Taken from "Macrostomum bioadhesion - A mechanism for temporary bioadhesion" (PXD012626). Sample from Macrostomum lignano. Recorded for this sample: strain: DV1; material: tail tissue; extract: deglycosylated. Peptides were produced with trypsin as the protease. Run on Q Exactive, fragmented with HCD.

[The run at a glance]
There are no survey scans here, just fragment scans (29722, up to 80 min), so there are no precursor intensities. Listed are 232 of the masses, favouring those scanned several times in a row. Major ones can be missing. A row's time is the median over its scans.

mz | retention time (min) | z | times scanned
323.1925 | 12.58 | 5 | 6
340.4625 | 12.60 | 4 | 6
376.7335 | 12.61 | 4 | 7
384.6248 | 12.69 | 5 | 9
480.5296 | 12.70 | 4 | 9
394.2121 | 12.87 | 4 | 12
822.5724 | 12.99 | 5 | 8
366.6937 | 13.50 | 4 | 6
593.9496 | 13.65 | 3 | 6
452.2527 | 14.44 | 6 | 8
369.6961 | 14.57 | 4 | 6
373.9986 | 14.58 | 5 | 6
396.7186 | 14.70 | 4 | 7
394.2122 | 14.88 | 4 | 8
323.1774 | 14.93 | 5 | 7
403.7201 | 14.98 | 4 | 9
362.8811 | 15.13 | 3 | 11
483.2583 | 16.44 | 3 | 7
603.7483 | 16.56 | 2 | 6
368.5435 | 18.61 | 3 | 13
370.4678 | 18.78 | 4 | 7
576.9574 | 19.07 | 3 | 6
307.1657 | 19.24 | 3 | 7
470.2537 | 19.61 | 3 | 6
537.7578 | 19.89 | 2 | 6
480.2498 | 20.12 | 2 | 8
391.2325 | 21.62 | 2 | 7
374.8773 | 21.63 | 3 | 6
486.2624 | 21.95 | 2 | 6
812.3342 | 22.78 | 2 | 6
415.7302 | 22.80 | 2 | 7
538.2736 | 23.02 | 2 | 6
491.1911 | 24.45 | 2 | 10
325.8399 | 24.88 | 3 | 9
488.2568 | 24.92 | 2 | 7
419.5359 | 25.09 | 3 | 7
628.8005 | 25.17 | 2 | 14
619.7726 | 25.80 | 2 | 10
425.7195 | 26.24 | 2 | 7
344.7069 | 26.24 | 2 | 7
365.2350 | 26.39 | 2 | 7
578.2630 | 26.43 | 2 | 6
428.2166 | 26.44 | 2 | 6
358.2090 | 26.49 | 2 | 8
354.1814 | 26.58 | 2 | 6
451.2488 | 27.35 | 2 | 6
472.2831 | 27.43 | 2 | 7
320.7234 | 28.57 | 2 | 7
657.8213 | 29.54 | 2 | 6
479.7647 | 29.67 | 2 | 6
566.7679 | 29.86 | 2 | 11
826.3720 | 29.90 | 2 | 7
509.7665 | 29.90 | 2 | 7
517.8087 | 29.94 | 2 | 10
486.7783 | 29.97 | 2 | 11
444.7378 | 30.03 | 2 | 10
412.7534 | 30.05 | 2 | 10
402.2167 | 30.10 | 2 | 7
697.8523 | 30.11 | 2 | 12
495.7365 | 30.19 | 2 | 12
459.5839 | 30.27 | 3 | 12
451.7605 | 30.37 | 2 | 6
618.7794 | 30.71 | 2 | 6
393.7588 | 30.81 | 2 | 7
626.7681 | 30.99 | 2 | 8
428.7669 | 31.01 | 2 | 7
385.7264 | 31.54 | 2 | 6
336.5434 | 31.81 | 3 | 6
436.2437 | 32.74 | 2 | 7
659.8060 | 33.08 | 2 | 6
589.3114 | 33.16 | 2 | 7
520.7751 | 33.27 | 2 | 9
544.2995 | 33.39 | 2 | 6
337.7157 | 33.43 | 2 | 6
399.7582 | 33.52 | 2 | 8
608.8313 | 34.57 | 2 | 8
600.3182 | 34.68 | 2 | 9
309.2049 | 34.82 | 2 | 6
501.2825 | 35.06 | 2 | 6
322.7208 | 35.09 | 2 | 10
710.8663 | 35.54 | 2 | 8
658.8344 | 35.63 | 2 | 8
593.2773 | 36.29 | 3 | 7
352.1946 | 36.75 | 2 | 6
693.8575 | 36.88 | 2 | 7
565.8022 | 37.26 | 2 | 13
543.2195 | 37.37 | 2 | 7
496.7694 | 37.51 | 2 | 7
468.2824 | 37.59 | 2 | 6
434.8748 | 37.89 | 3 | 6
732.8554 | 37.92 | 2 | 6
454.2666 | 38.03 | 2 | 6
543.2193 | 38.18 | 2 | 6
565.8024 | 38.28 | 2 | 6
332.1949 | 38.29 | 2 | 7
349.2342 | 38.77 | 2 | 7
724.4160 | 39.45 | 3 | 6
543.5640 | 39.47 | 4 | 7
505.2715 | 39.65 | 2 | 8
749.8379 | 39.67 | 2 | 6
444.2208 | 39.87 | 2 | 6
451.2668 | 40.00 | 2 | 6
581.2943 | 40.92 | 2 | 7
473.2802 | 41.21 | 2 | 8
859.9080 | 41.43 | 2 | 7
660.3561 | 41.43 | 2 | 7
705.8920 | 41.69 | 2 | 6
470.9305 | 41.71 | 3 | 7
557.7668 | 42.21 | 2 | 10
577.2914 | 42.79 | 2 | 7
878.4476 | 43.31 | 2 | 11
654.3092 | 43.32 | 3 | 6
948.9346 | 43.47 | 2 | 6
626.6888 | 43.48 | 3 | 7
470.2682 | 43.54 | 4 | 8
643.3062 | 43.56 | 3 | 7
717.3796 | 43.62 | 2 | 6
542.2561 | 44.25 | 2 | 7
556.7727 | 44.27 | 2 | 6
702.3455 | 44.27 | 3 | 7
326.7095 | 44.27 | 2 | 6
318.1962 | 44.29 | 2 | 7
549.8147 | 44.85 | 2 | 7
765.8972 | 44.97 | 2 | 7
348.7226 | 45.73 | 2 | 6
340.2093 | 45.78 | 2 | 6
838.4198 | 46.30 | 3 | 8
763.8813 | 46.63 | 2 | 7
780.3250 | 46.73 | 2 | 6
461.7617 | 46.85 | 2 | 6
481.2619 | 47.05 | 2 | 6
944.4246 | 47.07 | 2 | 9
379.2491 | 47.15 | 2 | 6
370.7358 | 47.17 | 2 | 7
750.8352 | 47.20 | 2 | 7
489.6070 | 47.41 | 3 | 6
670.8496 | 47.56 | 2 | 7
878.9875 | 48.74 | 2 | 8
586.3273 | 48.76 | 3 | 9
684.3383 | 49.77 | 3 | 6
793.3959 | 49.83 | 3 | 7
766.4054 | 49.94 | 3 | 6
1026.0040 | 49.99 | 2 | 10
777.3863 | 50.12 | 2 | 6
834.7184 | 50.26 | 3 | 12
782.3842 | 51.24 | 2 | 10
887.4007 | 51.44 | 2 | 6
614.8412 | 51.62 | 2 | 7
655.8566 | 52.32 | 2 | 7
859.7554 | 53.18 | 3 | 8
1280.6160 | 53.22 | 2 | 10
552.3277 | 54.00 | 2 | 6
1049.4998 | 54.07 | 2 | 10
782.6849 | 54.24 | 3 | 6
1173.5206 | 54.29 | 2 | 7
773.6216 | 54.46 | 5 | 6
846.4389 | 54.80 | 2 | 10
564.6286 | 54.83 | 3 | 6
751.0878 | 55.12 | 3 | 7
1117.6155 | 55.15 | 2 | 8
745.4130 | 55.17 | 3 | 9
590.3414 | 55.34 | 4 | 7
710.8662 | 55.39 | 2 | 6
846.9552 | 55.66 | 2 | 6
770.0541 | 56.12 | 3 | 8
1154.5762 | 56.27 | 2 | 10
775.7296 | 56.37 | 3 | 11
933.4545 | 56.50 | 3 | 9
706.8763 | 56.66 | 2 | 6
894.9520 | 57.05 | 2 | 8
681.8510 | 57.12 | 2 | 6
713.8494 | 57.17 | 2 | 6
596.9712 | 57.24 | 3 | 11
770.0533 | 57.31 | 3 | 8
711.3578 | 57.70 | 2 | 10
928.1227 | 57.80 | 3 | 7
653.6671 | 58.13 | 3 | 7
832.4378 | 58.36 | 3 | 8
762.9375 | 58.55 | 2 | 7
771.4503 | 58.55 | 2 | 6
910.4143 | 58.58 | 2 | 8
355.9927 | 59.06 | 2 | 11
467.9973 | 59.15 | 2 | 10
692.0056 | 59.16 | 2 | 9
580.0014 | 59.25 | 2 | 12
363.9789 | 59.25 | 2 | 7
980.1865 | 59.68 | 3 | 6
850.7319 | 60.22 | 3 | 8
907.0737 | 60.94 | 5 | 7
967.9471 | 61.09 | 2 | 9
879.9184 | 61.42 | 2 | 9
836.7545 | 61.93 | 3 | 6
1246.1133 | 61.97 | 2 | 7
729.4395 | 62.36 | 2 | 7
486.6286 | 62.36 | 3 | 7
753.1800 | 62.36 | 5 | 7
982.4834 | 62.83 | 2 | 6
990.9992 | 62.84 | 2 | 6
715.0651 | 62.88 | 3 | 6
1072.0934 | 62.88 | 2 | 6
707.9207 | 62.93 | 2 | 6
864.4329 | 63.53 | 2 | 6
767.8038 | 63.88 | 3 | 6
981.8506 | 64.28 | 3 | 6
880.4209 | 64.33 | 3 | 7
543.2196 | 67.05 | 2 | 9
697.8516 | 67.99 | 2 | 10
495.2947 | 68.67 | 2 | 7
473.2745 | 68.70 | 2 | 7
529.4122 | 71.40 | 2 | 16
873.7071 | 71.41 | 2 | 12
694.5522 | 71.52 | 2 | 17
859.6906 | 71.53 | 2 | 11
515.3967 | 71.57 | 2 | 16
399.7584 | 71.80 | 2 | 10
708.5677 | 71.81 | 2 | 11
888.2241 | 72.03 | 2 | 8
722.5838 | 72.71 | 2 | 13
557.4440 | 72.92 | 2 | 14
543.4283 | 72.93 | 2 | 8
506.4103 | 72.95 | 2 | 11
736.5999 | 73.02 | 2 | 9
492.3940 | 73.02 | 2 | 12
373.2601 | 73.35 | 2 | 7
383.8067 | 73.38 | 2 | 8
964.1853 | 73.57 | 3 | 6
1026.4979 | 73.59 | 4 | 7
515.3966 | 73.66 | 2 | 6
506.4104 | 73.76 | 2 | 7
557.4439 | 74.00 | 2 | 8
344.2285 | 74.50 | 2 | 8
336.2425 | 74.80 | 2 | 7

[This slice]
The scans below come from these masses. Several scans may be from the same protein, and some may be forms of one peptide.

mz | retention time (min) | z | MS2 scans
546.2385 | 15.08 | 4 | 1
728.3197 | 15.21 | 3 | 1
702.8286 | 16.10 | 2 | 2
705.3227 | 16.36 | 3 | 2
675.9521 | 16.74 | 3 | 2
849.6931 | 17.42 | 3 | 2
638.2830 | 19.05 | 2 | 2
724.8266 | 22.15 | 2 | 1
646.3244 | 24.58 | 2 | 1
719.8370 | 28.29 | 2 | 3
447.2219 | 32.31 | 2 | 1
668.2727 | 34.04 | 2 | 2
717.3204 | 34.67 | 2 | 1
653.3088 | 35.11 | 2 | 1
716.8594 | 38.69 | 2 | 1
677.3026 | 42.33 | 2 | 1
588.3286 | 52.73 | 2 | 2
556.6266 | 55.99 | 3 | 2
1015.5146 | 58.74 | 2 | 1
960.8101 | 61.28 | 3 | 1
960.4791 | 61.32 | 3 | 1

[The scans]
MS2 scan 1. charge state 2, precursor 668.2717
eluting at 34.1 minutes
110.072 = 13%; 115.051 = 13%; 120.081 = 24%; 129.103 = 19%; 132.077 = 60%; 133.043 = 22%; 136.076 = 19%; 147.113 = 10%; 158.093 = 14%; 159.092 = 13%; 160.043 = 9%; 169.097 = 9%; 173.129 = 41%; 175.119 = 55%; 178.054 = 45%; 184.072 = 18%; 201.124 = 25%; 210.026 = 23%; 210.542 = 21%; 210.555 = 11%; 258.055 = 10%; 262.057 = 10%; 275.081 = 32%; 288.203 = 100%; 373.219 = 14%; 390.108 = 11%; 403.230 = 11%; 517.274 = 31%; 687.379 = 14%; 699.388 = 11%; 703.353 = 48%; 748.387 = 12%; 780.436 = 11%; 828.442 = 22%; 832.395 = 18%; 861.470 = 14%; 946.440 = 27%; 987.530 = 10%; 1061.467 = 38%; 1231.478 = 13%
Ion assignments: immonium C(cam) = 133.043, y1-NH3 = 158.093, immonium W = 159.092, y1 = 175.119, b2-NH3 = 258.055, b2 = 275.081, y2 = 288.203, b3 = 390.108, y3 = 403.230, y4 = 517.274, y5 = 703.353, y6 = 832.395, y7 = 946.440, y8 = 1061.467
Leading candidate: NC[+57.0215]DNEWNDLR (secure, 99%)
Protein: Transporter (A0A1I8J6K1)

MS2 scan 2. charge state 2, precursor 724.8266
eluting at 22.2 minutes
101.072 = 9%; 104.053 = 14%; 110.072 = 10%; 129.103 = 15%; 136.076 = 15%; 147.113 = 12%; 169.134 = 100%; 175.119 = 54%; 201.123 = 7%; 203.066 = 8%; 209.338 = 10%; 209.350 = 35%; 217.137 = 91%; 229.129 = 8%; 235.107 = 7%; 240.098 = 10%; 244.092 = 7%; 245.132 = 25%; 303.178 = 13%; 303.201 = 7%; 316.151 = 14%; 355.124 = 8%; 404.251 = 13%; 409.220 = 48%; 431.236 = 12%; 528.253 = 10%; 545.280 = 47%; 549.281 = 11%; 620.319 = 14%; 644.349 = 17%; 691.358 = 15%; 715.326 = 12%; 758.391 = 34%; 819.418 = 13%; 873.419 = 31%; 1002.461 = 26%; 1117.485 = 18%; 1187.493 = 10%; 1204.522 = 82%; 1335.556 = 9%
Ion assignments: immonium Q = 101.072, immonium M = 104.053, y1 = 175.119, SD internal = 203.066, a2 = 217.137, b2 = 245.132, y2 = 303.178, y3 = 431.236, y4-NH3 = 528.253, y4 = 545.280, y5 = 644.349, y6 = 758.391, y7 = 873.419, y8 = 1002.461, y9 = 1117.485, y10-NH3 = 1187.493, y10 = 1204.522, y11 = 1335.556
Leading candidate: LMSDEDNVNQQR (secure, 99%)
Protein: MPN domain-containing protein (BOX15_Mlig026483g6, A0A267GJ35)

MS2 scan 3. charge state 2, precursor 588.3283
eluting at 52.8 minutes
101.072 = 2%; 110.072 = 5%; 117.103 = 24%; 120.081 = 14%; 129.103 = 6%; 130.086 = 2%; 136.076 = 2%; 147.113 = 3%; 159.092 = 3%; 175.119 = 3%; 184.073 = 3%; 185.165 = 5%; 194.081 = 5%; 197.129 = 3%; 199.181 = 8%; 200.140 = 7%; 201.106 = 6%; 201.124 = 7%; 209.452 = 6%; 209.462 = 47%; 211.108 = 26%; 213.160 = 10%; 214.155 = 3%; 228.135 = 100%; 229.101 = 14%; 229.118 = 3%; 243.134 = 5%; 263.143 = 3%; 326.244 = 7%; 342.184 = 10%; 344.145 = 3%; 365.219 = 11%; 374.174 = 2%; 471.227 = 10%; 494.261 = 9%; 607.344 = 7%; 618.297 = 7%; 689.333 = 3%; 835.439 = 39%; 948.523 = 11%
Ion assignments: immonium Q = 101.072, immonium F = 120.081, y1-H2O = 129.103, y1-NH3 = 130.086, y1 = 147.113, a2 = 200.140, PM-CO internal = 201.106, y2-NH3 = 201.124, b2-NH3 = 211.108, b2 = 228.135, PM internal = 229.101, LE internal = 243.134, IPM internal = 342.184, y3 = 365.219, MLE internal = 374.174, PMLE internal = 471.227, y4 = 494.261, y5 = 607.344, PMLEF internal = 618.297, PMLEFA internal = 689.333, y7 = 835.439, y8 = 948.523
Leading candidate: VQIPMLEFAK (secure, 99%)
Protein: HIT domain-containing protein (BOX15_Mlig010140g2, A0A267GDI6)

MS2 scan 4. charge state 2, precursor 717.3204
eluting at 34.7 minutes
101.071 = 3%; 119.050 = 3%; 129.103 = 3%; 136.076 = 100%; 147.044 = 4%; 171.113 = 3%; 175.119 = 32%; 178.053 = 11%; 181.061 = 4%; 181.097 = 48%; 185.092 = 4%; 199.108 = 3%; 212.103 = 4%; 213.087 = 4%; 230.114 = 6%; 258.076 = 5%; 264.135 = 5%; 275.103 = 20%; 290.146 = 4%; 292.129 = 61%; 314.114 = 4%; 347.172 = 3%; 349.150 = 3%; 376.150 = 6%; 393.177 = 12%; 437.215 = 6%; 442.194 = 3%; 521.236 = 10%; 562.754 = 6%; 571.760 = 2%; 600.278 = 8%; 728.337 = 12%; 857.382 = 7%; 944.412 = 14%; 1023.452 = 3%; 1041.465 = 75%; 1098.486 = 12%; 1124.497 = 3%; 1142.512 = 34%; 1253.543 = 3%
Ion assignments: immonium Q = 101.071, immonium Y = 136.076, TP-CO internal = 171.113, y1 = 175.119, TP-H2O internal = 181.097, PS internal = 185.092, TP internal = 199.108, QT-H2O internal = 212.103, QT internal = 230.114, a2 = 264.135, b2-NH3 = 275.103, y2 = 290.146, b2 = 292.129, b3-NH3 = 376.150, b3 = 393.177, y3 = 437.215, PSEQ internal = 442.194, y8²⁺ = 521.236, y9-H2O²⁺ = 562.754, y9²⁺ = 571.760, y4 = 600.278, y5 = 728.337, y6 = 857.382, y7 = 944.412, y8-H2O = 1023.452, y8 = 1041.465, y9-H2O = 1124.497, y9 = 1142.512, y10-NH3 = 1253.543
Leading candidate: YQTPSEQYFDR (secure, 99%)
Protein: Transporter (A0A1I8J6K1)

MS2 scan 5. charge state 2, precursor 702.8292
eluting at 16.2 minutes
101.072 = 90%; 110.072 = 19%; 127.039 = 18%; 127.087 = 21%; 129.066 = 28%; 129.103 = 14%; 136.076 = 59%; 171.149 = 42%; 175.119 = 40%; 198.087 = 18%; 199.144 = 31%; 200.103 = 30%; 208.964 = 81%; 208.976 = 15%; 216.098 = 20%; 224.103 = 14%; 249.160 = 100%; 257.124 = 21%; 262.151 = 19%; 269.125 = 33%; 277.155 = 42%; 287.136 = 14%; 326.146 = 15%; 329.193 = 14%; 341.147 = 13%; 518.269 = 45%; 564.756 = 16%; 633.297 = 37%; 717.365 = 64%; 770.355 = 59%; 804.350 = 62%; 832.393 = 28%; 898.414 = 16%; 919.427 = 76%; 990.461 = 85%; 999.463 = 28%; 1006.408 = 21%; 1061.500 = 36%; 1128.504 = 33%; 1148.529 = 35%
Ion assignments: a2 = 101.072, b2 = 129.066, y1 = 175.119, GGT-H2O internal = 198.087, GGT internal = 216.098, b3 = 257.124, AQS-H2O internal = 269.125, AQS internal = 287.136, b4-H2O = 326.146, y9 = 717.365, y10 = 832.393, y11 = 919.427, y12 = 990.461, y13 = 1061.500, y14 = 1148.529
Leading candidate: GAQSAASDGGGTGGGVR (secure, 99%)
Protein: Ras-related protein Rab-35 (BOX15_Mlig009737g1, A0A267F179)
Probably mixed in: YIETQHDGSQAR, 2+, precursor 702.83. Ions: b2 = 277.155, y5 = 518.269, y6 = 633.297, y7 = 770.355, y8 = 898.414, y9 = 999.463, y10 = 1128.504

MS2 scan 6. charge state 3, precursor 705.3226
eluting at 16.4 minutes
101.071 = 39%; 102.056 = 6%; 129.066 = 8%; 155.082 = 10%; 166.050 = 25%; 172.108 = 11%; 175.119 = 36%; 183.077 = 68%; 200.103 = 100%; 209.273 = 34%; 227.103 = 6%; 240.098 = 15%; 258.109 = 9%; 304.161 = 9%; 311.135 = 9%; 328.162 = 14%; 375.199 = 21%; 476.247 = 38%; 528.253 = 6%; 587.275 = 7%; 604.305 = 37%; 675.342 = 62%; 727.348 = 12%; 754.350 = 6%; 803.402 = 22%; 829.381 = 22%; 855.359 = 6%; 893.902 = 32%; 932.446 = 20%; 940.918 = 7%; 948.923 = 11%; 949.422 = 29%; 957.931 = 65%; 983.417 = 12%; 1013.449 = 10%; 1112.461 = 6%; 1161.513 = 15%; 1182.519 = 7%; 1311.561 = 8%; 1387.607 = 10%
Ion assignments: immonium Q = 101.071, immonium E = 102.056, a2 = 172.108, y1 = 175.119, b2-NH3 = 183.077, b2 = 200.103, PE internal = 227.103, QE-H2O internal = 240.098, QE internal = 258.109, y2 = 304.161, b3-NH3 = 311.135, b3 = 328.162, y3 = 375.199, y4 = 476.247, QENR internal = 528.253, y5-NH3 = 587.275, y5 = 604.305, y6 = 675.342, b6 = 727.348, y7 = 803.402, y15²⁺ = 829.381, y16²⁺ = 893.902, y8 = 932.446, y17-H2O²⁺ = 948.923, y17-NH3²⁺ = 949.422, y17²⁺ = 957.931, y18-NH3²⁺ = 1013.449, y11 = 1161.513, b11 = 1182.519, b12 = 1311.561, y13 = 1387.607
Leading candidate: AQQENRPEGGDEQAQTAER (secure, 99%)
Protein: RWD domain-containing protein (BOX15_Mlig034055g1, A0A267EQ14)

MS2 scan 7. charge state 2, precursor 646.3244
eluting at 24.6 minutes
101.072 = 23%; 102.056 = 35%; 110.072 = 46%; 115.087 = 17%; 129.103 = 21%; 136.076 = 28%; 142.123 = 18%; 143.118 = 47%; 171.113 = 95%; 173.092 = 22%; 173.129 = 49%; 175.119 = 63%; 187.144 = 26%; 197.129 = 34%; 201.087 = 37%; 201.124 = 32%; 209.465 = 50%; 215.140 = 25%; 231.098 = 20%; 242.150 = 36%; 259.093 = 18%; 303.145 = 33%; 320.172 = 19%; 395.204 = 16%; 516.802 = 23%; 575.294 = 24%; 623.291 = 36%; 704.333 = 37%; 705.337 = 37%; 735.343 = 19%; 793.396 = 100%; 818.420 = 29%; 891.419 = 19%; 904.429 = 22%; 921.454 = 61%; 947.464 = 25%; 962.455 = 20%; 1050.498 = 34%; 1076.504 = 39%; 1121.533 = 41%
Ion assignments: immonium Q = 101.072, immonium E = 102.056, immonium Y = 136.076, a2 = 143.118, b2 = 171.113, AE-CO internal = 173.092, y1 = 175.119, AE internal = 201.087, b3 = 242.150, y2-H2O = 320.172, y3 = 395.204, y5 = 623.291, y7 = 793.396, y8-NH3 = 904.429, y8 = 921.454, y9 = 1050.498, y10 = 1121.533
Leading candidate: VAAEQGLNNGYR (secure, 99%)
Protein: HIT domain-containing protein (BOX15_Mlig010140g2, A0A267GDI6)

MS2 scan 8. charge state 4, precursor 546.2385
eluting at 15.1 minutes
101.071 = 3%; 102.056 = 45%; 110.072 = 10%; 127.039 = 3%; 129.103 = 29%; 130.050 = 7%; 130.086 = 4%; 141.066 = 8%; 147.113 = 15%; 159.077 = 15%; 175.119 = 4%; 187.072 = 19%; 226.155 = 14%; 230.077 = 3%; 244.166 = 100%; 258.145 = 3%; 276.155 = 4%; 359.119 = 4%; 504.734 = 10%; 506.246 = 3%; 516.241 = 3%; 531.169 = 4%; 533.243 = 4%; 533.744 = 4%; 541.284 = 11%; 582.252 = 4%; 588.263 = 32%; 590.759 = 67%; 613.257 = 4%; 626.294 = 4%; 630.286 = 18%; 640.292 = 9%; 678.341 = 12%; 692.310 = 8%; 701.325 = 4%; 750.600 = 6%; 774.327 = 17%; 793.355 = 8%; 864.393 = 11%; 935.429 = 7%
Ion assignments: immonium Q = 101.071, immonium E = 102.056, immonium H = 110.072, y1-H2O = 129.103, y1-NH3 = 130.086, y1 = 147.113, GE-CO internal = 159.077, GE internal = 187.072, y2-H2O = 226.155, GGD internal = 230.077, y2 = 244.166, GEGD internal = 359.119, b9²⁺ = 504.734, b10²⁺ = 533.243, b10²⁺ iso1 = 533.744, b4 = 541.284, y6 = 588.263, b11²⁺ = 590.759, b12²⁺ = 640.292, b5 = 678.341, y8 = 774.327
Leading candidate: RQQQHSGGEGDVEGEGGDDPK (probable, 90%)
Protein: RWD domain-containing protein (BOX15_Mlig034055g1, A0A267EQ14)

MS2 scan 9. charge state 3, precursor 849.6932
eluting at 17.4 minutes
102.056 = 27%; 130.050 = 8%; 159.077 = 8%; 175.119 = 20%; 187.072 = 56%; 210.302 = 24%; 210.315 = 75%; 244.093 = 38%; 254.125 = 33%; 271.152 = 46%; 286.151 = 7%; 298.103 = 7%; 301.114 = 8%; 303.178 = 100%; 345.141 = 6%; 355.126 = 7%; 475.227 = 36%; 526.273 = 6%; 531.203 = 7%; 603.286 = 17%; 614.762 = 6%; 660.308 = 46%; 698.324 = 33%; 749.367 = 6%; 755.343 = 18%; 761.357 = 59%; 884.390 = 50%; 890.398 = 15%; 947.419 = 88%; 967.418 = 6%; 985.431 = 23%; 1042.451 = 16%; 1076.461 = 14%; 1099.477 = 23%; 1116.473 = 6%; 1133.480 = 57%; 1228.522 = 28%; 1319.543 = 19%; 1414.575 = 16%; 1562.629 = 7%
Ion assignments: immonium E = 102.056, SA internal = 159.077, y1 = 175.119, GE internal = 187.072, DQ internal = 244.093, b2-NH3 = 254.125, b2 = 271.152, y2-NH3 = 286.151, QGD internal = 301.114, y2 = 303.178, GETG internal = 345.141, y4 = 475.227, b5 = 526.273, y5 = 603.286, b13²⁺ = 614.762, y6 = 660.308, b7 = 698.324, b8 = 755.343, y7 = 761.357, b9 = 884.390, y8 = 890.398, y9 = 947.419, b10-H2O = 967.418, b10 = 985.431, b11 = 1042.451, y10 = 1076.461, b12 = 1099.477, y11 = 1133.480, b13 = 1228.522, y13 = 1319.543, b15 = 1414.575, y16 = 1562.629
Leading candidate: NRPSAGDGETGGEGEGEGETGQGDQR (secure, 99%)
Protein: RWD domain-containing protein (BOX15_Mlig034055g1, A0A267EQ14)

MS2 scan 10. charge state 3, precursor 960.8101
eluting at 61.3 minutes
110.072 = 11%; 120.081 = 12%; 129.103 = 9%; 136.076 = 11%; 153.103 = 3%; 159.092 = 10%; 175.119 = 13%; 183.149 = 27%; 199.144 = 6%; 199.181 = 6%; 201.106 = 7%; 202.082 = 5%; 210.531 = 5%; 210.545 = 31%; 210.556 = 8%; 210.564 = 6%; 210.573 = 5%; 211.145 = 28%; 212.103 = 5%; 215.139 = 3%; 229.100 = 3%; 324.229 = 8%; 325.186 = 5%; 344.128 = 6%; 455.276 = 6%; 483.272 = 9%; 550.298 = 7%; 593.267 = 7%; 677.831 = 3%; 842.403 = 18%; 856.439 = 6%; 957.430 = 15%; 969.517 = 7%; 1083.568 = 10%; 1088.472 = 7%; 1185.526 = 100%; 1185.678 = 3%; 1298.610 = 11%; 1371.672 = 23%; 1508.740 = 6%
Ion assignments: immonium H = 110.072, immonium F = 120.081, immonium Y = 136.076, y1 = 175.119, PL-CO internal = 183.149, b2 = 199.144, PM-CO internal = 201.106, NS internal = 202.082, PL internal = 211.145, NP internal = 212.103, PM internal = 229.100, PLL internal = 324.229, NPL internal = 325.186, PMD internal = 344.128, a4 = 455.276, b4 = 483.272, y4 = 550.298, y9²⁺ = 593.267, b12-NH3²⁺ = 677.831, y6 = 842.403, b7 = 856.439, y7 = 957.430, b8 = 969.517, b9 = 1083.568, y8 = 1088.472, y9 = 1185.526, y10 = 1298.610, b12 = 1371.672, y12 = 1508.740
Leading candidate: VVFHPEFLNSSNPLLPMDYEEFVR as its M+1 isotope (secure, 99%)
Protein: Glycogen [starch] synthase (BOX15_Mlig007825g2, A0A267F0J4)

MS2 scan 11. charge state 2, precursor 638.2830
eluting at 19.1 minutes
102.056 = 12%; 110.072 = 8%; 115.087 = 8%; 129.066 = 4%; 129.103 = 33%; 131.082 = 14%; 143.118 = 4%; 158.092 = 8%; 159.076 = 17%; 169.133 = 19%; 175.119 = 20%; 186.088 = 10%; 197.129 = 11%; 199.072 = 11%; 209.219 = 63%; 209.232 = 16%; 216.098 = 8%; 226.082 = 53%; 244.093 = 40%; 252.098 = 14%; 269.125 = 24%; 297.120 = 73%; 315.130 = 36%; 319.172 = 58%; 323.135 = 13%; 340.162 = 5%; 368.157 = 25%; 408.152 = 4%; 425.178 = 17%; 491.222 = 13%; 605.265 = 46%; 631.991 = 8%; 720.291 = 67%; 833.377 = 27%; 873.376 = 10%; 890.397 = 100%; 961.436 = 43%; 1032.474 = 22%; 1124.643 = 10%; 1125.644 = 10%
Ion assignments: a1 = 102.056, AG internal = 129.066, y1-NH3 = 158.092, y1 = 175.119, NA internal = 186.088, a2 = 216.098, b2-H2O = 226.082, b2 = 244.093, b3-H2O = 297.120, b3 = 315.130, y3 = 319.172, b4-H2O = 368.157, b5-H2O = 425.178, y5 = 491.222, y6 = 605.265, y7 = 720.291, y8 = 833.377, y9-NH3 = 873.376, y9 = 890.397, y10 = 961.436, y11 = 1032.474
Leading candidate: ENAAGLDNGDGSR (secure, 99%)
Protein: Transporter (A0A1I8J6K1)

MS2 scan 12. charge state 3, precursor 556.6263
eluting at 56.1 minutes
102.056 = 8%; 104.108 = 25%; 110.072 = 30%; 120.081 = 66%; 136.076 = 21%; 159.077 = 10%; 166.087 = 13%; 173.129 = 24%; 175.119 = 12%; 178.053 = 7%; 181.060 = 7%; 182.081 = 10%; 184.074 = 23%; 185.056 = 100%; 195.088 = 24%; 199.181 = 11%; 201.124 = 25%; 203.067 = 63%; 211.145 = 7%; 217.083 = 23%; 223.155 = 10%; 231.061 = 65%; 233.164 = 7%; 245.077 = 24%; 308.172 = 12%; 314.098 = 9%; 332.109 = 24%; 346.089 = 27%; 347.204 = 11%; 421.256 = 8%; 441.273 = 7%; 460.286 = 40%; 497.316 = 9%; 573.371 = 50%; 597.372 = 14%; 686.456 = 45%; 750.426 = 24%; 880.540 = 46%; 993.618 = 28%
Ion assignments: immonium E = 102.056, immonium H = 110.072, SL-CO internal = 173.129, y1 = 175.119, GH internal = 195.088, SL internal = 201.124, a2 = 203.067, ES internal = 217.083, b2 = 231.061, DE internal = 245.077, LGH internal = 308.172, DES-H2O internal = 314.098, DES internal = 332.109, b3 = 346.089, y3 = 347.204, LLGH internal = 421.256, y4 = 460.286, y9²⁺ = 497.316, y5 = 573.371, y11²⁺ = 597.372, y6 = 686.456, y8 = 880.540, y9 = 993.618
Leading candidate: DDDESLLGHLILTAR (secure, 99%)
Protein: HIT domain-containing protein (BOX15_Mlig010140g2, A0A267GDI6)

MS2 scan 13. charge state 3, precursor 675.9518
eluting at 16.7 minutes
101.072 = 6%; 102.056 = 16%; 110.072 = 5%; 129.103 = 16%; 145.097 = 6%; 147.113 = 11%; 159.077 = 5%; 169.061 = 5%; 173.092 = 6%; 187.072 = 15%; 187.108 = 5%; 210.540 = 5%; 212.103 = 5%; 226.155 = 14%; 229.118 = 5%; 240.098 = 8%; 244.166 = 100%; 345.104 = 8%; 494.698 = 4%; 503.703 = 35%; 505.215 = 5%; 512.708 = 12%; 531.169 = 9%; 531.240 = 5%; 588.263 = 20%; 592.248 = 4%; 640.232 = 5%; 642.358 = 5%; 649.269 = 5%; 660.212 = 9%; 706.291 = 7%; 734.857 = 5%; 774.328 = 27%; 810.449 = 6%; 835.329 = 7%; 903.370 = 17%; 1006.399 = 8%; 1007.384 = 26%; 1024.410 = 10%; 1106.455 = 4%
Relative to scan 8, the neutral mass is about 156.09 Da lighter. Recurring here: scan 8's y1, y2, y6 and y8. Moved by the same mass, divided by the ion's charge: scan 8's b11²⁺ to 512.708 (b10²⁺ here).
Ion assignments: a1 = 101.072, immonium E = 102.056, immonium H = 110.072, y1-H2O = 129.103, y1 = 147.113, GE-CO internal = 159.077, GE-H2O internal = 169.061, GE internal = 187.072, y2-H2O = 226.155, VE internal = 229.118, b2-NH3 = 240.098, y2 = 244.166, GGDD internal = 345.104, b10-H2O²⁺ = 503.703, b4-NH3 = 505.215, b10²⁺ = 512.708, y5 = 531.240, y6 = 588.263, b5-NH3 = 592.248, b6-NH3 = 649.269, b7-NH3 = 706.291, y8 = 774.328, b8-NH3 = 835.329, y9 = 903.370, b10-H2O = 1006.399, b10-NH3 = 1007.384, b10 = 1024.410, b11-NH3 = 1106.455
Leading candidate: QQQHSGGEGDVEGEGGDDPK (probable, 90%)
Protein: RWD domain-containing protein (BOX15_Mlig034055g1, A0A267EQ14)

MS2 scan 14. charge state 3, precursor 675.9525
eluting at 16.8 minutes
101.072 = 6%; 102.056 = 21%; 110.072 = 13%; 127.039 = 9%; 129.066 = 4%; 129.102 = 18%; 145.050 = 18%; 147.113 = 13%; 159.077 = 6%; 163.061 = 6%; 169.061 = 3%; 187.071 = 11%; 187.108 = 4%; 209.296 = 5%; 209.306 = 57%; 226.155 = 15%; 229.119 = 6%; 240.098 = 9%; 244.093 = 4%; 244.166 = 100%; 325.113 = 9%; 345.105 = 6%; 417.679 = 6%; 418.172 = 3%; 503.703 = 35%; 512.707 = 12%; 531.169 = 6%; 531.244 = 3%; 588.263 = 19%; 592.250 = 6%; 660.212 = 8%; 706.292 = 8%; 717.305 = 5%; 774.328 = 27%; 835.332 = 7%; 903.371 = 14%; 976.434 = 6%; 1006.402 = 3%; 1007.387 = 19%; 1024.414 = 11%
The same precursor as scan 13 and at about the same time. Recurring here: scan 13's b10, b10²⁺, y1, y2, y5, y6, y8 and y9.
Ion assignments: a1 = 101.072, immonium E = 102.056, immonium H = 110.072, y1-H2O = 129.102, y1 = 147.113, GE-CO internal = 159.077, GE-H2O internal = 169.061, GE internal = 187.071, y2-H2O = 226.155, VE internal = 229.119, b2-NH3 = 240.098, GGE internal = 244.093, y2 = 244.166, GGDD internal = 345.105, b8-H2O²⁺ = 417.679, b8-NH3²⁺ = 418.172, b10-H2O²⁺ = 503.703, b10²⁺ = 512.707, y5 = 531.244, y6 = 588.263, b5-NH3 = 592.250, b7-NH3 = 706.292, y7 = 717.305, y8 = 774.328, b8-NH3 = 835.332, y9 = 903.371, b10-H2O = 1006.402, b10-NH3 = 1007.387, b10 = 1024.414
Leading candidate: QQQHSGGEGDVEGEGGDDPK (probable, 90%)
Protein: RWD domain-containing protein (BOX15_Mlig034055g1, A0A267EQ14)

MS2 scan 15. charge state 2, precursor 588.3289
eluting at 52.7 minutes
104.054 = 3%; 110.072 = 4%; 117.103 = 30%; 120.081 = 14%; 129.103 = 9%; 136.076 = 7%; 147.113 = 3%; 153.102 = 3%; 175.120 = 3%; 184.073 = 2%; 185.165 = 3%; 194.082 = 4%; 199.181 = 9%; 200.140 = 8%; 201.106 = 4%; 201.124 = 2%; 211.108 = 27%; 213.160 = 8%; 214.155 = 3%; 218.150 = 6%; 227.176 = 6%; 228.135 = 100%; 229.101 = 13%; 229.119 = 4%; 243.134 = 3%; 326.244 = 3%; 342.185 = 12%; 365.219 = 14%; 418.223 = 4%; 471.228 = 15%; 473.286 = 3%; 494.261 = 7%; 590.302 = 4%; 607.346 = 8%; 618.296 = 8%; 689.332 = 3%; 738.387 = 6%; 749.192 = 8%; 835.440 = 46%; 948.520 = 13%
The same precursor as scan 3 and at about the same time. Shared peaks include that scan's b2, y1, y3, y4, y5, y7 and y8.
Ion assignments: immonium M = 104.054, immonium F = 120.081, y1-H2O = 129.103, y1 = 147.113, a2 = 200.140, PM-CO internal = 201.106, y2-NH3 = 201.124, b2-NH3 = 211.108, y2 = 218.150, b2 = 228.135, PM internal = 229.101, LE internal = 243.134, IPM internal = 342.185, y3 = 365.219, y7²⁺ = 418.223, PMLE internal = 471.228, y4 = 494.261, y5 = 607.346, PMLEF internal = 618.296, PMLEFA internal = 689.332, y6 = 738.387, y7 = 835.440, y8 = 948.520
Leading candidate: VQIPMLEFAK (secure, 99%)
Protein: HIT domain-containing protein (BOX15_Mlig010140g2, A0A267GDI6)

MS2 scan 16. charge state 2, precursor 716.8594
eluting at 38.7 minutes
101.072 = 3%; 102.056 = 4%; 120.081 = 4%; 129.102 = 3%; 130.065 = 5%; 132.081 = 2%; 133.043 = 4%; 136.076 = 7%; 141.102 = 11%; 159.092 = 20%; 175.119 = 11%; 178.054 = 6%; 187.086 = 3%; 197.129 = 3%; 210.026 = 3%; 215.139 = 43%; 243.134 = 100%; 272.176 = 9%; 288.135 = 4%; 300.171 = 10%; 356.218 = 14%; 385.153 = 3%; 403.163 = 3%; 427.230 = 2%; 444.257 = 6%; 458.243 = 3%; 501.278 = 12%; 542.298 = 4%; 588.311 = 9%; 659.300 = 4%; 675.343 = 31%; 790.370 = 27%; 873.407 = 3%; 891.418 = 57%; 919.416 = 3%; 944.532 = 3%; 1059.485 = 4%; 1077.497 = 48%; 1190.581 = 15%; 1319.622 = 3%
Ion assignments: immonium E = 102.056, immonium W = 159.092, y1 = 175.119, a2 = 215.139, b2 = 243.134, IW-CO internal = 272.176, WT internal = 288.135, IW internal = 300.171, b3 = 356.218, WTN[+0.9840]-H2O internal = 385.153, WTN[+0.9840] internal = 403.163, y4-NH3 = 427.230, y4 = 444.257, y5 = 501.278, b4 = 542.298, y6 = 588.311, y7 = 675.343, y8 = 790.370, y9-H2O = 873.407, y9 = 891.418, y10-H2O = 1059.485, y10 = 1077.497, y11 = 1190.581, y12 = 1319.622
Leading candidate: IEIWTN[+0.9840]SSGPATR (secure, 99%)
Protein: ANK_REP_REGION domain-containing protein (A0A1I8IA76)

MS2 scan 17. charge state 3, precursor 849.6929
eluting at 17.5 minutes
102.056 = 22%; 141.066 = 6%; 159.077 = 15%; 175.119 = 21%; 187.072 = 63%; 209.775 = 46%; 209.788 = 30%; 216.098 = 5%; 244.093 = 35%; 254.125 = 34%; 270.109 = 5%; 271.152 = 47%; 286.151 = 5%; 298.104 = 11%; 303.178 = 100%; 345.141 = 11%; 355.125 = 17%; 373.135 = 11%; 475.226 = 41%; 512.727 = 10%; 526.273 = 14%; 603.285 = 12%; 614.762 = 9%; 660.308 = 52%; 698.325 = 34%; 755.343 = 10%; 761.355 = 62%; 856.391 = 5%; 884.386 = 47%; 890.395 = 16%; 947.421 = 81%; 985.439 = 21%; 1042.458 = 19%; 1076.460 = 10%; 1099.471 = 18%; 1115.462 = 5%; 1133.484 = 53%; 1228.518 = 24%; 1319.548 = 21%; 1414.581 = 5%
Same precursor as scan 9 and at about the same time. Shared peaks include scan 9's y5, y6, y7, y8, y9, y10, y11 and y13.
Ion assignments: immonium E = 102.056, SA-H2O internal = 141.066, SA internal = 159.077, y1 = 175.119, GE internal = 187.072, SAG internal = 216.098, DQ internal = 244.093, b2-NH3 = 254.125, b2 = 271.152, y2-NH3 = 286.151, y2 = 303.178, GETG internal = 345.141, GEGE internal = 373.135, y4 = 475.226, b11-H2O²⁺ = 512.727, b5 = 526.273, y5 = 603.285, b13²⁺ = 614.762, y6 = 660.308, b7 = 698.325, b8 = 755.343, y7 = 761.355, a9 = 856.391, b9 = 884.386, y8 = 890.395, y9 = 947.421, b10 = 985.439, b11 = 1042.458, y10 = 1076.460, b12 = 1099.471, y11-H2O = 1115.462, y11 = 1133.484, b13 = 1228.518, y13 = 1319.548, b15 = 1414.581
Leading candidate: NRPSAGDGETGGEGEGEGETGQGDQR (secure, 99%)
Protein: RWD domain-containing protein (BOX15_Mlig034055g1, A0A267EQ14)

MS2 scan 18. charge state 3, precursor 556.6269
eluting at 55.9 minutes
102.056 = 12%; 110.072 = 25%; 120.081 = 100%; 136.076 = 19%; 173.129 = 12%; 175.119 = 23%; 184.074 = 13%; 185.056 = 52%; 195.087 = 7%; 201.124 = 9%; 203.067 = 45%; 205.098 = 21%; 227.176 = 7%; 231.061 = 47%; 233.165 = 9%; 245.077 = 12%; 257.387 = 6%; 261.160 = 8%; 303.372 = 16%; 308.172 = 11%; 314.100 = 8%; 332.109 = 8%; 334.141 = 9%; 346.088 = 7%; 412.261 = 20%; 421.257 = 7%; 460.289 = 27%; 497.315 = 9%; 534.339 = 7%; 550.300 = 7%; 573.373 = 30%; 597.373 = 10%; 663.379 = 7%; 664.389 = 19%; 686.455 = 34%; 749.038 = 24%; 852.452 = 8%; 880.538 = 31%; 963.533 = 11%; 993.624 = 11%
Same precursor as scan 12 and at about the same time. Recurring here: scan 12's y1, y4, y5, y6, y8, y9, y9²⁺ and y11²⁺.
Ion assignments: immonium E = 102.056, immonium H = 110.072, SL-CO internal = 173.129, y1 = 175.119, GH internal = 195.087, SL internal = 201.124, a2 = 203.067, LL internal = 227.176, b2 = 231.061, DE internal = 245.077, LGH internal = 308.172, DES-H2O internal = 314.100, DES internal = 332.109, b3 = 346.088, y7²⁺ = 412.261, LLGH internal = 421.257, y4 = 460.289, y9²⁺ = 497.315, y5 = 573.373, y11²⁺ = 597.373, y6 = 686.455, y8 = 880.538, y9 = 993.624
Leading candidate: DDDESLLGHLILTAR (secure, 99%)
Protein: HIT domain-containing protein (BOX15_Mlig010140g2, A0A267GDI6)

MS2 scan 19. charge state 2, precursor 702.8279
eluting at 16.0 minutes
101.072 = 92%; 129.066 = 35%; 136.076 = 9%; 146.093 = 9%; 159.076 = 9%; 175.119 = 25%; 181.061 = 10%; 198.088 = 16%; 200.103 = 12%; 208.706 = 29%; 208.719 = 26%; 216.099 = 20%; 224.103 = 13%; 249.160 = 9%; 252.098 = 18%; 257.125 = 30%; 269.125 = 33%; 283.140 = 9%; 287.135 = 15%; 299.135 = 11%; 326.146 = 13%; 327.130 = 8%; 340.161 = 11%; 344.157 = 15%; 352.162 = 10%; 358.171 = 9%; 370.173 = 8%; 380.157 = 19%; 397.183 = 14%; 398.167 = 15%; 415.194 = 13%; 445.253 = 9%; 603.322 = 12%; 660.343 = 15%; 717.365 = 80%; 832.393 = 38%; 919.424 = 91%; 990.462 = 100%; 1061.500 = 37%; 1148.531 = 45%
The same precursor as scan 5 and at about the same time. Recurring here: scan 5's b3, y1, y9, y10, y11, y12, y13 and y14.
Ion assignments: a2 = 101.072, b2 = 129.066, SA internal = 159.076, y1 = 175.119, QS-H2O internal = 198.088, AQ internal = 200.103, QS internal = 216.099, b3 = 257.125, AQS-H2O internal = 269.125, AQS internal = 287.135, b4-H2O = 326.146, b4-NH3 = 327.130, b4 = 344.157, AQSA internal = 358.171, b5-H2O = 397.183, b5-NH3 = 398.167, b5 = 415.194, y5 = 445.253, y7 = 603.322, y8 = 660.343, y9 = 717.365, y10 = 832.393, y11 = 919.424, y12 = 990.462, y13 = 1061.500, y14 = 1148.531
Leading candidate: GAQSAASDGGGTGGGVR (secure, 99%)
Protein: Ras-related protein Rab-35 (BOX15_Mlig009737g1, A0A267F179)

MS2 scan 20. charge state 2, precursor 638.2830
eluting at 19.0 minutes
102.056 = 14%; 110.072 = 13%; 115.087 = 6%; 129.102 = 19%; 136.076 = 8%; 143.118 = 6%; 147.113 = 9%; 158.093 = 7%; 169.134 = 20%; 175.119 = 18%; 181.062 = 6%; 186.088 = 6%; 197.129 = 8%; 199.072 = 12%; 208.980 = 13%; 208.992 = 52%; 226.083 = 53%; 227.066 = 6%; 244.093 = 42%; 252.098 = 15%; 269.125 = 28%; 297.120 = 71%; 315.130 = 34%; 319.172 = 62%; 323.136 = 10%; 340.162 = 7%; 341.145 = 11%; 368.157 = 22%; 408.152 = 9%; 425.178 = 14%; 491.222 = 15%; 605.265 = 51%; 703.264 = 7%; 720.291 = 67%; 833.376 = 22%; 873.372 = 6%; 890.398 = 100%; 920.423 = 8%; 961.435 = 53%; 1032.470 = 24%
Same precursor as scan 11 and at about the same time. The peaks in common include that scan's y3, y5, y6, y7, y8, y9, y10 and y11.
Ion assignments: a1 = 102.056, y1-NH3 = 158.093, y1 = 175.119, NA internal = 186.088, b2-H2O = 226.083, b2-NH3 = 227.066, b2 = 244.093, b3-H2O = 297.120, b3 = 315.130, y3 = 319.172, b4-H2O = 368.157, b5-H2O = 425.178, y5 = 491.222, y6 = 605.265, y7-NH3 = 703.264, y7 = 720.291, y8 = 833.376, y9-NH3 = 873.372, y9 = 890.398, y10 = 961.435, y11 = 1032.470
Leading candidate: ENAAGLDNGDGSR (secure, 99%)
Protein: Transporter (A0A1I8J6K1)

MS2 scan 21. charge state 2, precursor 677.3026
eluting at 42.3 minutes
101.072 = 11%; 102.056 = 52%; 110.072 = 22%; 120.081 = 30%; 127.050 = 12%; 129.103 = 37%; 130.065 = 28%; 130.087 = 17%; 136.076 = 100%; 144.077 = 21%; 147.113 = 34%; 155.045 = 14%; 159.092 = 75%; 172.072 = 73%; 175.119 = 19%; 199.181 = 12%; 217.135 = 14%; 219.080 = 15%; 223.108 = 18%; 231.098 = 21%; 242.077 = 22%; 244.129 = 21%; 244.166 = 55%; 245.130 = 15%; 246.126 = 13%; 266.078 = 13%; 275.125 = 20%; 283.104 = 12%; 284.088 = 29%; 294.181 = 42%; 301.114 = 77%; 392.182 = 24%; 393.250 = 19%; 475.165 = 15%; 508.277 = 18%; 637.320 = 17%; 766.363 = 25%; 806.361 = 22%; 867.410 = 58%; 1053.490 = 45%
Ion assignments: immonium E = 102.056, immonium F = 120.081, y1-H2O = 129.103, y1-NH3 = 130.087, a2 = 144.077, y1 = 147.113, b2-NH3 = 155.045, immonium W = 159.092, b2 = 172.072, TE internal = 231.098, b3-H2O = 283.104, b3-NH3 = 284.088, y2 = 294.181, b3 = 301.114, y3 = 393.250, TEED internal = 475.165, y4 = 508.277, y5 = 637.320, y6 = 766.363, y7 = 867.410, y8 = 1053.490
Leading candidate: NGEWTEEDVFK (secure, 99%)
Protein: HECT domain-containing protein (A0A1I8IK39)

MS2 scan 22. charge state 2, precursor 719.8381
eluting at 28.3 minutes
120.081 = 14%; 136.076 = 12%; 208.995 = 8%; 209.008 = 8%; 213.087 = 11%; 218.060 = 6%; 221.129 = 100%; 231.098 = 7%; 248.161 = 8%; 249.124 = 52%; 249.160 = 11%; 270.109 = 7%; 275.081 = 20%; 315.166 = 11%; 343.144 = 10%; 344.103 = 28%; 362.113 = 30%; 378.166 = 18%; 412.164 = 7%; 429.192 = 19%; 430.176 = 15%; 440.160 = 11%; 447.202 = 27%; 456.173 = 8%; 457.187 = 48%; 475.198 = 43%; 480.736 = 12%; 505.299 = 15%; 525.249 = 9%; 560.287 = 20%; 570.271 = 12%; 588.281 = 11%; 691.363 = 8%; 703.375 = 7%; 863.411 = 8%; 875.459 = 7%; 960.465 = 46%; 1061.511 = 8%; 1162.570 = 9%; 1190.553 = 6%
Ion assignments: immonium F = 120.081, ET-H2O internal = 213.087, a2 = 221.129, ET internal = 231.098, y2 = 248.161, b2 = 249.124, PGD internal = 270.109, b3 = 378.166, PGDAD internal = 456.173, y10²⁺ = 480.736, y5 = 505.299, y7 = 691.363, y9 = 863.411, y10 = 960.465, y11 = 1061.511, y12 = 1190.553
Leading candidate: TFETPGDADGTVTK (secure, 99%)
Protein: HECT domain-containing protein (A0A1I8IK39)

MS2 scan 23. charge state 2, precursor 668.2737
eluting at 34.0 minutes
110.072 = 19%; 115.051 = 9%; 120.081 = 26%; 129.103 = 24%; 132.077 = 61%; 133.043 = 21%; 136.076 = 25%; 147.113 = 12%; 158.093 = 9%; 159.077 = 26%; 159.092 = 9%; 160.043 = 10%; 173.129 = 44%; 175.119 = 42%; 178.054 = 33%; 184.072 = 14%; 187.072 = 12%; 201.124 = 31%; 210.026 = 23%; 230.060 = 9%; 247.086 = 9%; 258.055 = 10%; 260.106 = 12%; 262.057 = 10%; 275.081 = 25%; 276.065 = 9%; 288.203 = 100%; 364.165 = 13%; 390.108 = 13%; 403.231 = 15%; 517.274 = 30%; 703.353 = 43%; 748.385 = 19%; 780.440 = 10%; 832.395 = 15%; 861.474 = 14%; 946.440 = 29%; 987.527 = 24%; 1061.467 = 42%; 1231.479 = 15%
Same precursor as scan 1 and at about the same time. The peaks in common include scan 1's y1, y2, y3, y4, y5, y6, y7 and y8.
Ion assignments: immonium C(cam) = 133.043, y1-NH3 = 158.093, immonium W = 159.092, y1 = 175.119, a2 = 247.086, b2-NH3 = 258.055, b2 = 275.081, C[+57.0215]D internal = 276.065, y2 = 288.203, b3 = 390.108, y3 = 403.231, y4 = 517.274, y5 = 703.353, y6 = 832.395, y7 = 946.440, y8 = 1061.467
Leading candidate: NC[+57.0215]DNEWNDLR (secure, 99%)
Protein: Transporter (A0A1I8J6K1)

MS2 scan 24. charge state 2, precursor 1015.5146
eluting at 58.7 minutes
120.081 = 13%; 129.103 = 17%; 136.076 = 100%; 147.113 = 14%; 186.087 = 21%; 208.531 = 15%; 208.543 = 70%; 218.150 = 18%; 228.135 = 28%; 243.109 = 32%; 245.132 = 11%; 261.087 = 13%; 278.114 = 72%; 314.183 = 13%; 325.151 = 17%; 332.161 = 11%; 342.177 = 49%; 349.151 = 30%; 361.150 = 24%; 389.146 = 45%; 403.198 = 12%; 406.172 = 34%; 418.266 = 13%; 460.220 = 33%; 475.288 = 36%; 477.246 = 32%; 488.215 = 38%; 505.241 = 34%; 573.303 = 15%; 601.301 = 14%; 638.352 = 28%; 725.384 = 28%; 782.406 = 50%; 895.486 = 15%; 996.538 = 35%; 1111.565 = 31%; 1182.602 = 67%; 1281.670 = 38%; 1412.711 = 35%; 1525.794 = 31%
Ion assignments: y1-H2O = 129.103, immonium Y = 136.076, y1 = 147.113, NA internal = 186.087, y2 = 218.150, AGV internal = 228.135, NAG internal = 243.109, IM internal = 245.132, b2-NH3 = 261.087, b2 = 278.114, NAGV internal = 342.177, b3 = 349.151, b4-NH3 = 389.146, b4 = 406.172, y4 = 418.266, y5 = 475.288, a5 = 477.246, b5-NH3 = 488.215, b5 = 505.241, b6-NH3 = 601.301, y6 = 638.352, y7 = 725.384, y8 = 782.406, y9 = 895.486, y10 = 996.538, y11 = 1111.565, y12 = 1182.602, y13 = 1281.670, y14 = 1412.711, y15 = 1525.794
Leading candidate: YNAGVIMVADTLGSYGSLAK (secure, 99%)
Protein: Proteasome subunit beta (A0A1I8JBW3)

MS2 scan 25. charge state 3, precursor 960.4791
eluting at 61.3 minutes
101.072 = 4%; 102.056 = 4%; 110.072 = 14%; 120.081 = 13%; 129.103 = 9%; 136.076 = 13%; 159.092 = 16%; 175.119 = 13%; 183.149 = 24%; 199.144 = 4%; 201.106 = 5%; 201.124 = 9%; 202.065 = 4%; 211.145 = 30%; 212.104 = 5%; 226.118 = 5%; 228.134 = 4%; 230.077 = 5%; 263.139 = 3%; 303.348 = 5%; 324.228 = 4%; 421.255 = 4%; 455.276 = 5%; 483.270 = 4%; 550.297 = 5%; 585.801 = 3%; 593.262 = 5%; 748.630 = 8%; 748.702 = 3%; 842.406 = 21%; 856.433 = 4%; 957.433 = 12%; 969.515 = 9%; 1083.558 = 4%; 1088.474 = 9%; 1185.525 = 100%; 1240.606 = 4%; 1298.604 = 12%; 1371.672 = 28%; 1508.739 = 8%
Ion assignments: immonium E = 102.056, immonium H = 110.072, immonium F = 120.081, immonium Y = 136.076, y1 = 175.119, PL-CO internal = 183.149, b2 = 199.144, PL internal = 211.145, NP internal = 212.104, LN internal = 228.134, PLL internal = 324.228, y3 = 421.255, a4 = 455.276, b4 = 483.270, y4 = 550.297, b10²⁺ = 585.801, y9²⁺ = 593.262, y6 = 842.406, b7 = 856.433, y7 = 957.433, b8 = 969.515, b9 = 1083.558, y8 = 1088.474, y9 = 1185.525, b11-NH3 = 1240.606, y10 = 1298.604, b12 = 1371.672, y12 = 1508.739
Leading candidate: VVFHPEFLNSSNPLLPMDYEEFVR (secure, 99%)
Protein: Glycogen [starch] synthase (BOX15_Mlig007825g2, A0A267F0J4)

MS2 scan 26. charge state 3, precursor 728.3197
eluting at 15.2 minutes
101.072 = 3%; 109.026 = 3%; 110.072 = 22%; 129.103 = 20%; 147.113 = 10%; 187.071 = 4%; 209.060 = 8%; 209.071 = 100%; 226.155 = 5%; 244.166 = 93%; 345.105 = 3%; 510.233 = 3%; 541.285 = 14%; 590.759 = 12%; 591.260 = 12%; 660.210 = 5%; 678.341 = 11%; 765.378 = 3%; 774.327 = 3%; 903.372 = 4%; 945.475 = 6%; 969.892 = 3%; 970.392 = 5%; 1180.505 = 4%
Ion assignments: immonium Q = 101.072, immonium H = 110.072, y1-H2O = 129.103, y1 = 147.113, GE internal = 187.071, y2-H2O = 226.155, y2 = 244.166, GGDD internal = 345.105, b4 = 541.285, b11²⁺ = 590.759, b11²⁺ iso1 = 591.260, b5 = 678.341, b6 = 765.378, y8 = 774.327, y9 = 903.372, b19²⁺ = 969.892, b19²⁺ iso1 = 970.392, b11 = 1180.505
Leading candidate: RQQQHSGGEGDVEGEGGDDPK as its M+1 isotope (probable, 90%)
Protein: RWD domain-containing protein (BOX15_Mlig034055g1, A0A267EQ14)

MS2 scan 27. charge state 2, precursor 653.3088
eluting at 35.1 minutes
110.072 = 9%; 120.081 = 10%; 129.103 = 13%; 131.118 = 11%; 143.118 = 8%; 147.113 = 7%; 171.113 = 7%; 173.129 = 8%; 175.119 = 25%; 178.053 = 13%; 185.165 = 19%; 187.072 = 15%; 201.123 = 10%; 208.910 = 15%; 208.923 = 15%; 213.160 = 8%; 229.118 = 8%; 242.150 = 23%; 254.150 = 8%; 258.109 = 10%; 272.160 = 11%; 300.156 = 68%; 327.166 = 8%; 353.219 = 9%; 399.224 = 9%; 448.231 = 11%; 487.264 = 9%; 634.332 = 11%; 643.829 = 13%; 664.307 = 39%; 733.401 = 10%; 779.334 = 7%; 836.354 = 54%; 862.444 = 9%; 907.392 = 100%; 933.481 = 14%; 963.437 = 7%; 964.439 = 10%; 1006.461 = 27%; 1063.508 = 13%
Ion assignments: VA-CO internal = 143.118, VA internal = 171.113, y1 = 175.119, LV-CO internal = 185.165, b2 = 187.072, DL-CO internal = 201.123, LV internal = 213.160, DL internal = 229.118, a3 = 272.160, b3 = 300.156, b4 = 399.224, y3 = 448.231, y5 = 664.307, y6 = 779.334, y7 = 836.354, y8 = 907.392, y9 = 1006.461
Leading candidate: ADLVAGDSESWR (secure, 99%)
Protein: RWD domain-containing protein (BOX15_Mlig034055g1, A0A267EQ14)
Probably mixed in: QSGVAEVFGPGTR, 2+, precursor 652.83. Ions: y5 = 487.264, y6 = 634.332, y7 = 733.401, y8 = 862.444, y9 = 933.481

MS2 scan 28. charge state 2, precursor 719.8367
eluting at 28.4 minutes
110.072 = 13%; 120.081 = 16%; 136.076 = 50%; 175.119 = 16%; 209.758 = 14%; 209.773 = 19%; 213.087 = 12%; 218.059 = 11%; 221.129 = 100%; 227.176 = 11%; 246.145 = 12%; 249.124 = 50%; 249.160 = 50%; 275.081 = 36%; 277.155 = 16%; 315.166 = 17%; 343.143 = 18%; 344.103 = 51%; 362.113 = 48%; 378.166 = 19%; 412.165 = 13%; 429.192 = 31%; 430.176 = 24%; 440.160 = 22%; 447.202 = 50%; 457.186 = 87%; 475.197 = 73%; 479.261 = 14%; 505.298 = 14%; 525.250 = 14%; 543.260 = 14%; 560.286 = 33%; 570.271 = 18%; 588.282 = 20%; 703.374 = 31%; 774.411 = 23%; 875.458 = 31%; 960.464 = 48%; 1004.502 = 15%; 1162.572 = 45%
Same precursor as scan 22 and at about the same time. The peaks in common include scan 22's b2, b3, y5 and y10.
Ion assignments: immonium F = 120.081, a2 = 221.129, b2 = 249.124, b3 = 378.166, y5 = 505.298, y10 = 960.464
Leading candidate: TFETPGDADGTVTK (probable, 90%)
Protein: HECT domain-containing protein (A0A1I8IK39)

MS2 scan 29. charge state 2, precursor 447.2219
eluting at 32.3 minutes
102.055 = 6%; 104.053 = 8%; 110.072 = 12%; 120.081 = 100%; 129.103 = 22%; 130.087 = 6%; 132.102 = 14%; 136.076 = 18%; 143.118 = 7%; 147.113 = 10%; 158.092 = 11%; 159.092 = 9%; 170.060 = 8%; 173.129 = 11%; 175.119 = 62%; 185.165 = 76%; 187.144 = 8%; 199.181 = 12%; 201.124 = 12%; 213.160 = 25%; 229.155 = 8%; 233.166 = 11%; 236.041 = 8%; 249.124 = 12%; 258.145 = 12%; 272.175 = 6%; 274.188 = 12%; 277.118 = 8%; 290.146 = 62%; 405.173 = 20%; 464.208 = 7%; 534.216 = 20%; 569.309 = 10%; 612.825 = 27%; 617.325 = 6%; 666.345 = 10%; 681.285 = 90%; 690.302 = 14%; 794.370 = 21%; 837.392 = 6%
Ion assignments: immonium E = 102.055, immonium F = 120.081, y1-NH3 = 158.092, y1 = 175.119, a2 = 185.165, b2 = 213.160, FE-CO internal = 249.124, FE internal = 277.118, y2 = 290.146, y3 = 405.173, y4 = 534.216, y5 = 681.285, y6 = 794.370
Leading candidate: VLFEDDR (secure, 99%)
Protein: HIT domain-containing protein (BOX15_Mlig010140g2, A0A267GDI6)

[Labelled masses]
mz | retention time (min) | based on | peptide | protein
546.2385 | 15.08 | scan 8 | RQQQHSGGEGDVEGEGGDDPK | RWD domain-containing protein (A0A267EQ14)
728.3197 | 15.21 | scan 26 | RQQQHSGGEGDVEGEGGDDPK as its M+1 isotope | RWD domain-containing protein (A0A267EQ14)
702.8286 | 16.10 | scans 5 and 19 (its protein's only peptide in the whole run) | GAQSAASDGGGTGGGVR | Ras-related protein Rab-35 (A0A267F179) (rests on one peptide)
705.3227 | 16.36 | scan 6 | AQQENRPEGGDEQAQTAER | RWD domain-containing protein (A0A267EQ14)
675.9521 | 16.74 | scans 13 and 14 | QQQHSGGEGDVEGEGGDDPK | RWD domain-containing protein (A0A267EQ14)
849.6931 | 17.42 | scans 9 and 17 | NRPSAGDGETGGEGEGEGETGQGDQR | RWD domain-containing protein (A0A267EQ14)
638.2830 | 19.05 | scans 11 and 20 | ENAAGLDNGDGSR | Transporter (A0A1I8J6K1)
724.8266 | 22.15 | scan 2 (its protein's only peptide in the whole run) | LMSDEDNVNQQR | MPN domain-containing protein (A0A267GJ35) (rests on one peptide)
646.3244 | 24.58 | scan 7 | VAAEQGLNNGYR | HIT domain-containing protein (A0A267GDI6)
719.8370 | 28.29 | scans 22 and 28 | TFETPGDADGTVTK | HECT domain-containing protein (A0A1I8IK39)
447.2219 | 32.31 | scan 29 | VLFEDDR | HIT domain-containing protein (A0A267GDI6)
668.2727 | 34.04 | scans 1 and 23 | NC[+57.0215]DNEWNDLR | Transporter (A0A1I8J6K1)
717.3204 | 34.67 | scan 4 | YQTPSEQYFDR | Transporter (A0A1I8J6K1)
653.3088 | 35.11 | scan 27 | ADLVAGDSESWR | RWD domain-containing protein (A0A267EQ14)
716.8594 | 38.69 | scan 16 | IEIWTN[+0.9840]SSGPATR | ANK_REP_REGION domain-containing protein (A0A1I8IA76)
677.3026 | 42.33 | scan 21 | NGEWTEEDVFK | HECT domain-containing protein (A0A1I8IK39)
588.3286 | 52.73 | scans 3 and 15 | VQIPMLEFAK | HIT domain-containing protein (A0A267GDI6)
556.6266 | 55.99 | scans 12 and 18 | DDDESLLGHLILTAR | HIT domain-containing protein (A0A267GDI6)
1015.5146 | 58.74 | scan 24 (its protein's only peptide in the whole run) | YNAGVIMVADTLGSYGSLAK | Proteasome subunit beta (A0A1I8JBW3) (rests on one peptide)
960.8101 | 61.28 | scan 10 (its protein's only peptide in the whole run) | VVFHPEFLNSSNPLLPMDYEEFVR as its M+1 isotope | Glycogen [starch] synthase (A0A267F0J4) (rests on one peptide)
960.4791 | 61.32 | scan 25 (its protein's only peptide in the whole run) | VVFHPEFLNSSNPLLPMDYEEFVR | Glycogen [starch] synthase (A0A267F0J4) (rests on one peptide)

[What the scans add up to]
- Scans 1, 4, 11, 20 and 23: 3 peptides of Transporter (A0A1I8J6K1). These scans cover residues 157-166, 207-217 and 634-646 of its 656 residues.
- Scans 3, 7, 12, 15, 18 and 29: 4 peptides of HIT domain-containing protein (BOX15_Mlig010140g2, A0A267GDI6). These scans cover residues 73-79, 100-124 and 126-137 of its 168 residues.
- Scans 6, 8, 9, 13, 14, 17, 26 and 27: 5 peptides of RWD domain-containing protein (BOX15_Mlig034055g1, A0A267EQ14). These scans cover residues 126-137, 159-177, 217-242 and 293-313 of its 439 residues.
- Scans 21, 22 and 28: 2 peptides of HECT domain-containing protein (A0A1I8IK39). These scans cover residues 1480-1490 and 1495-1508 of its 1551 residues.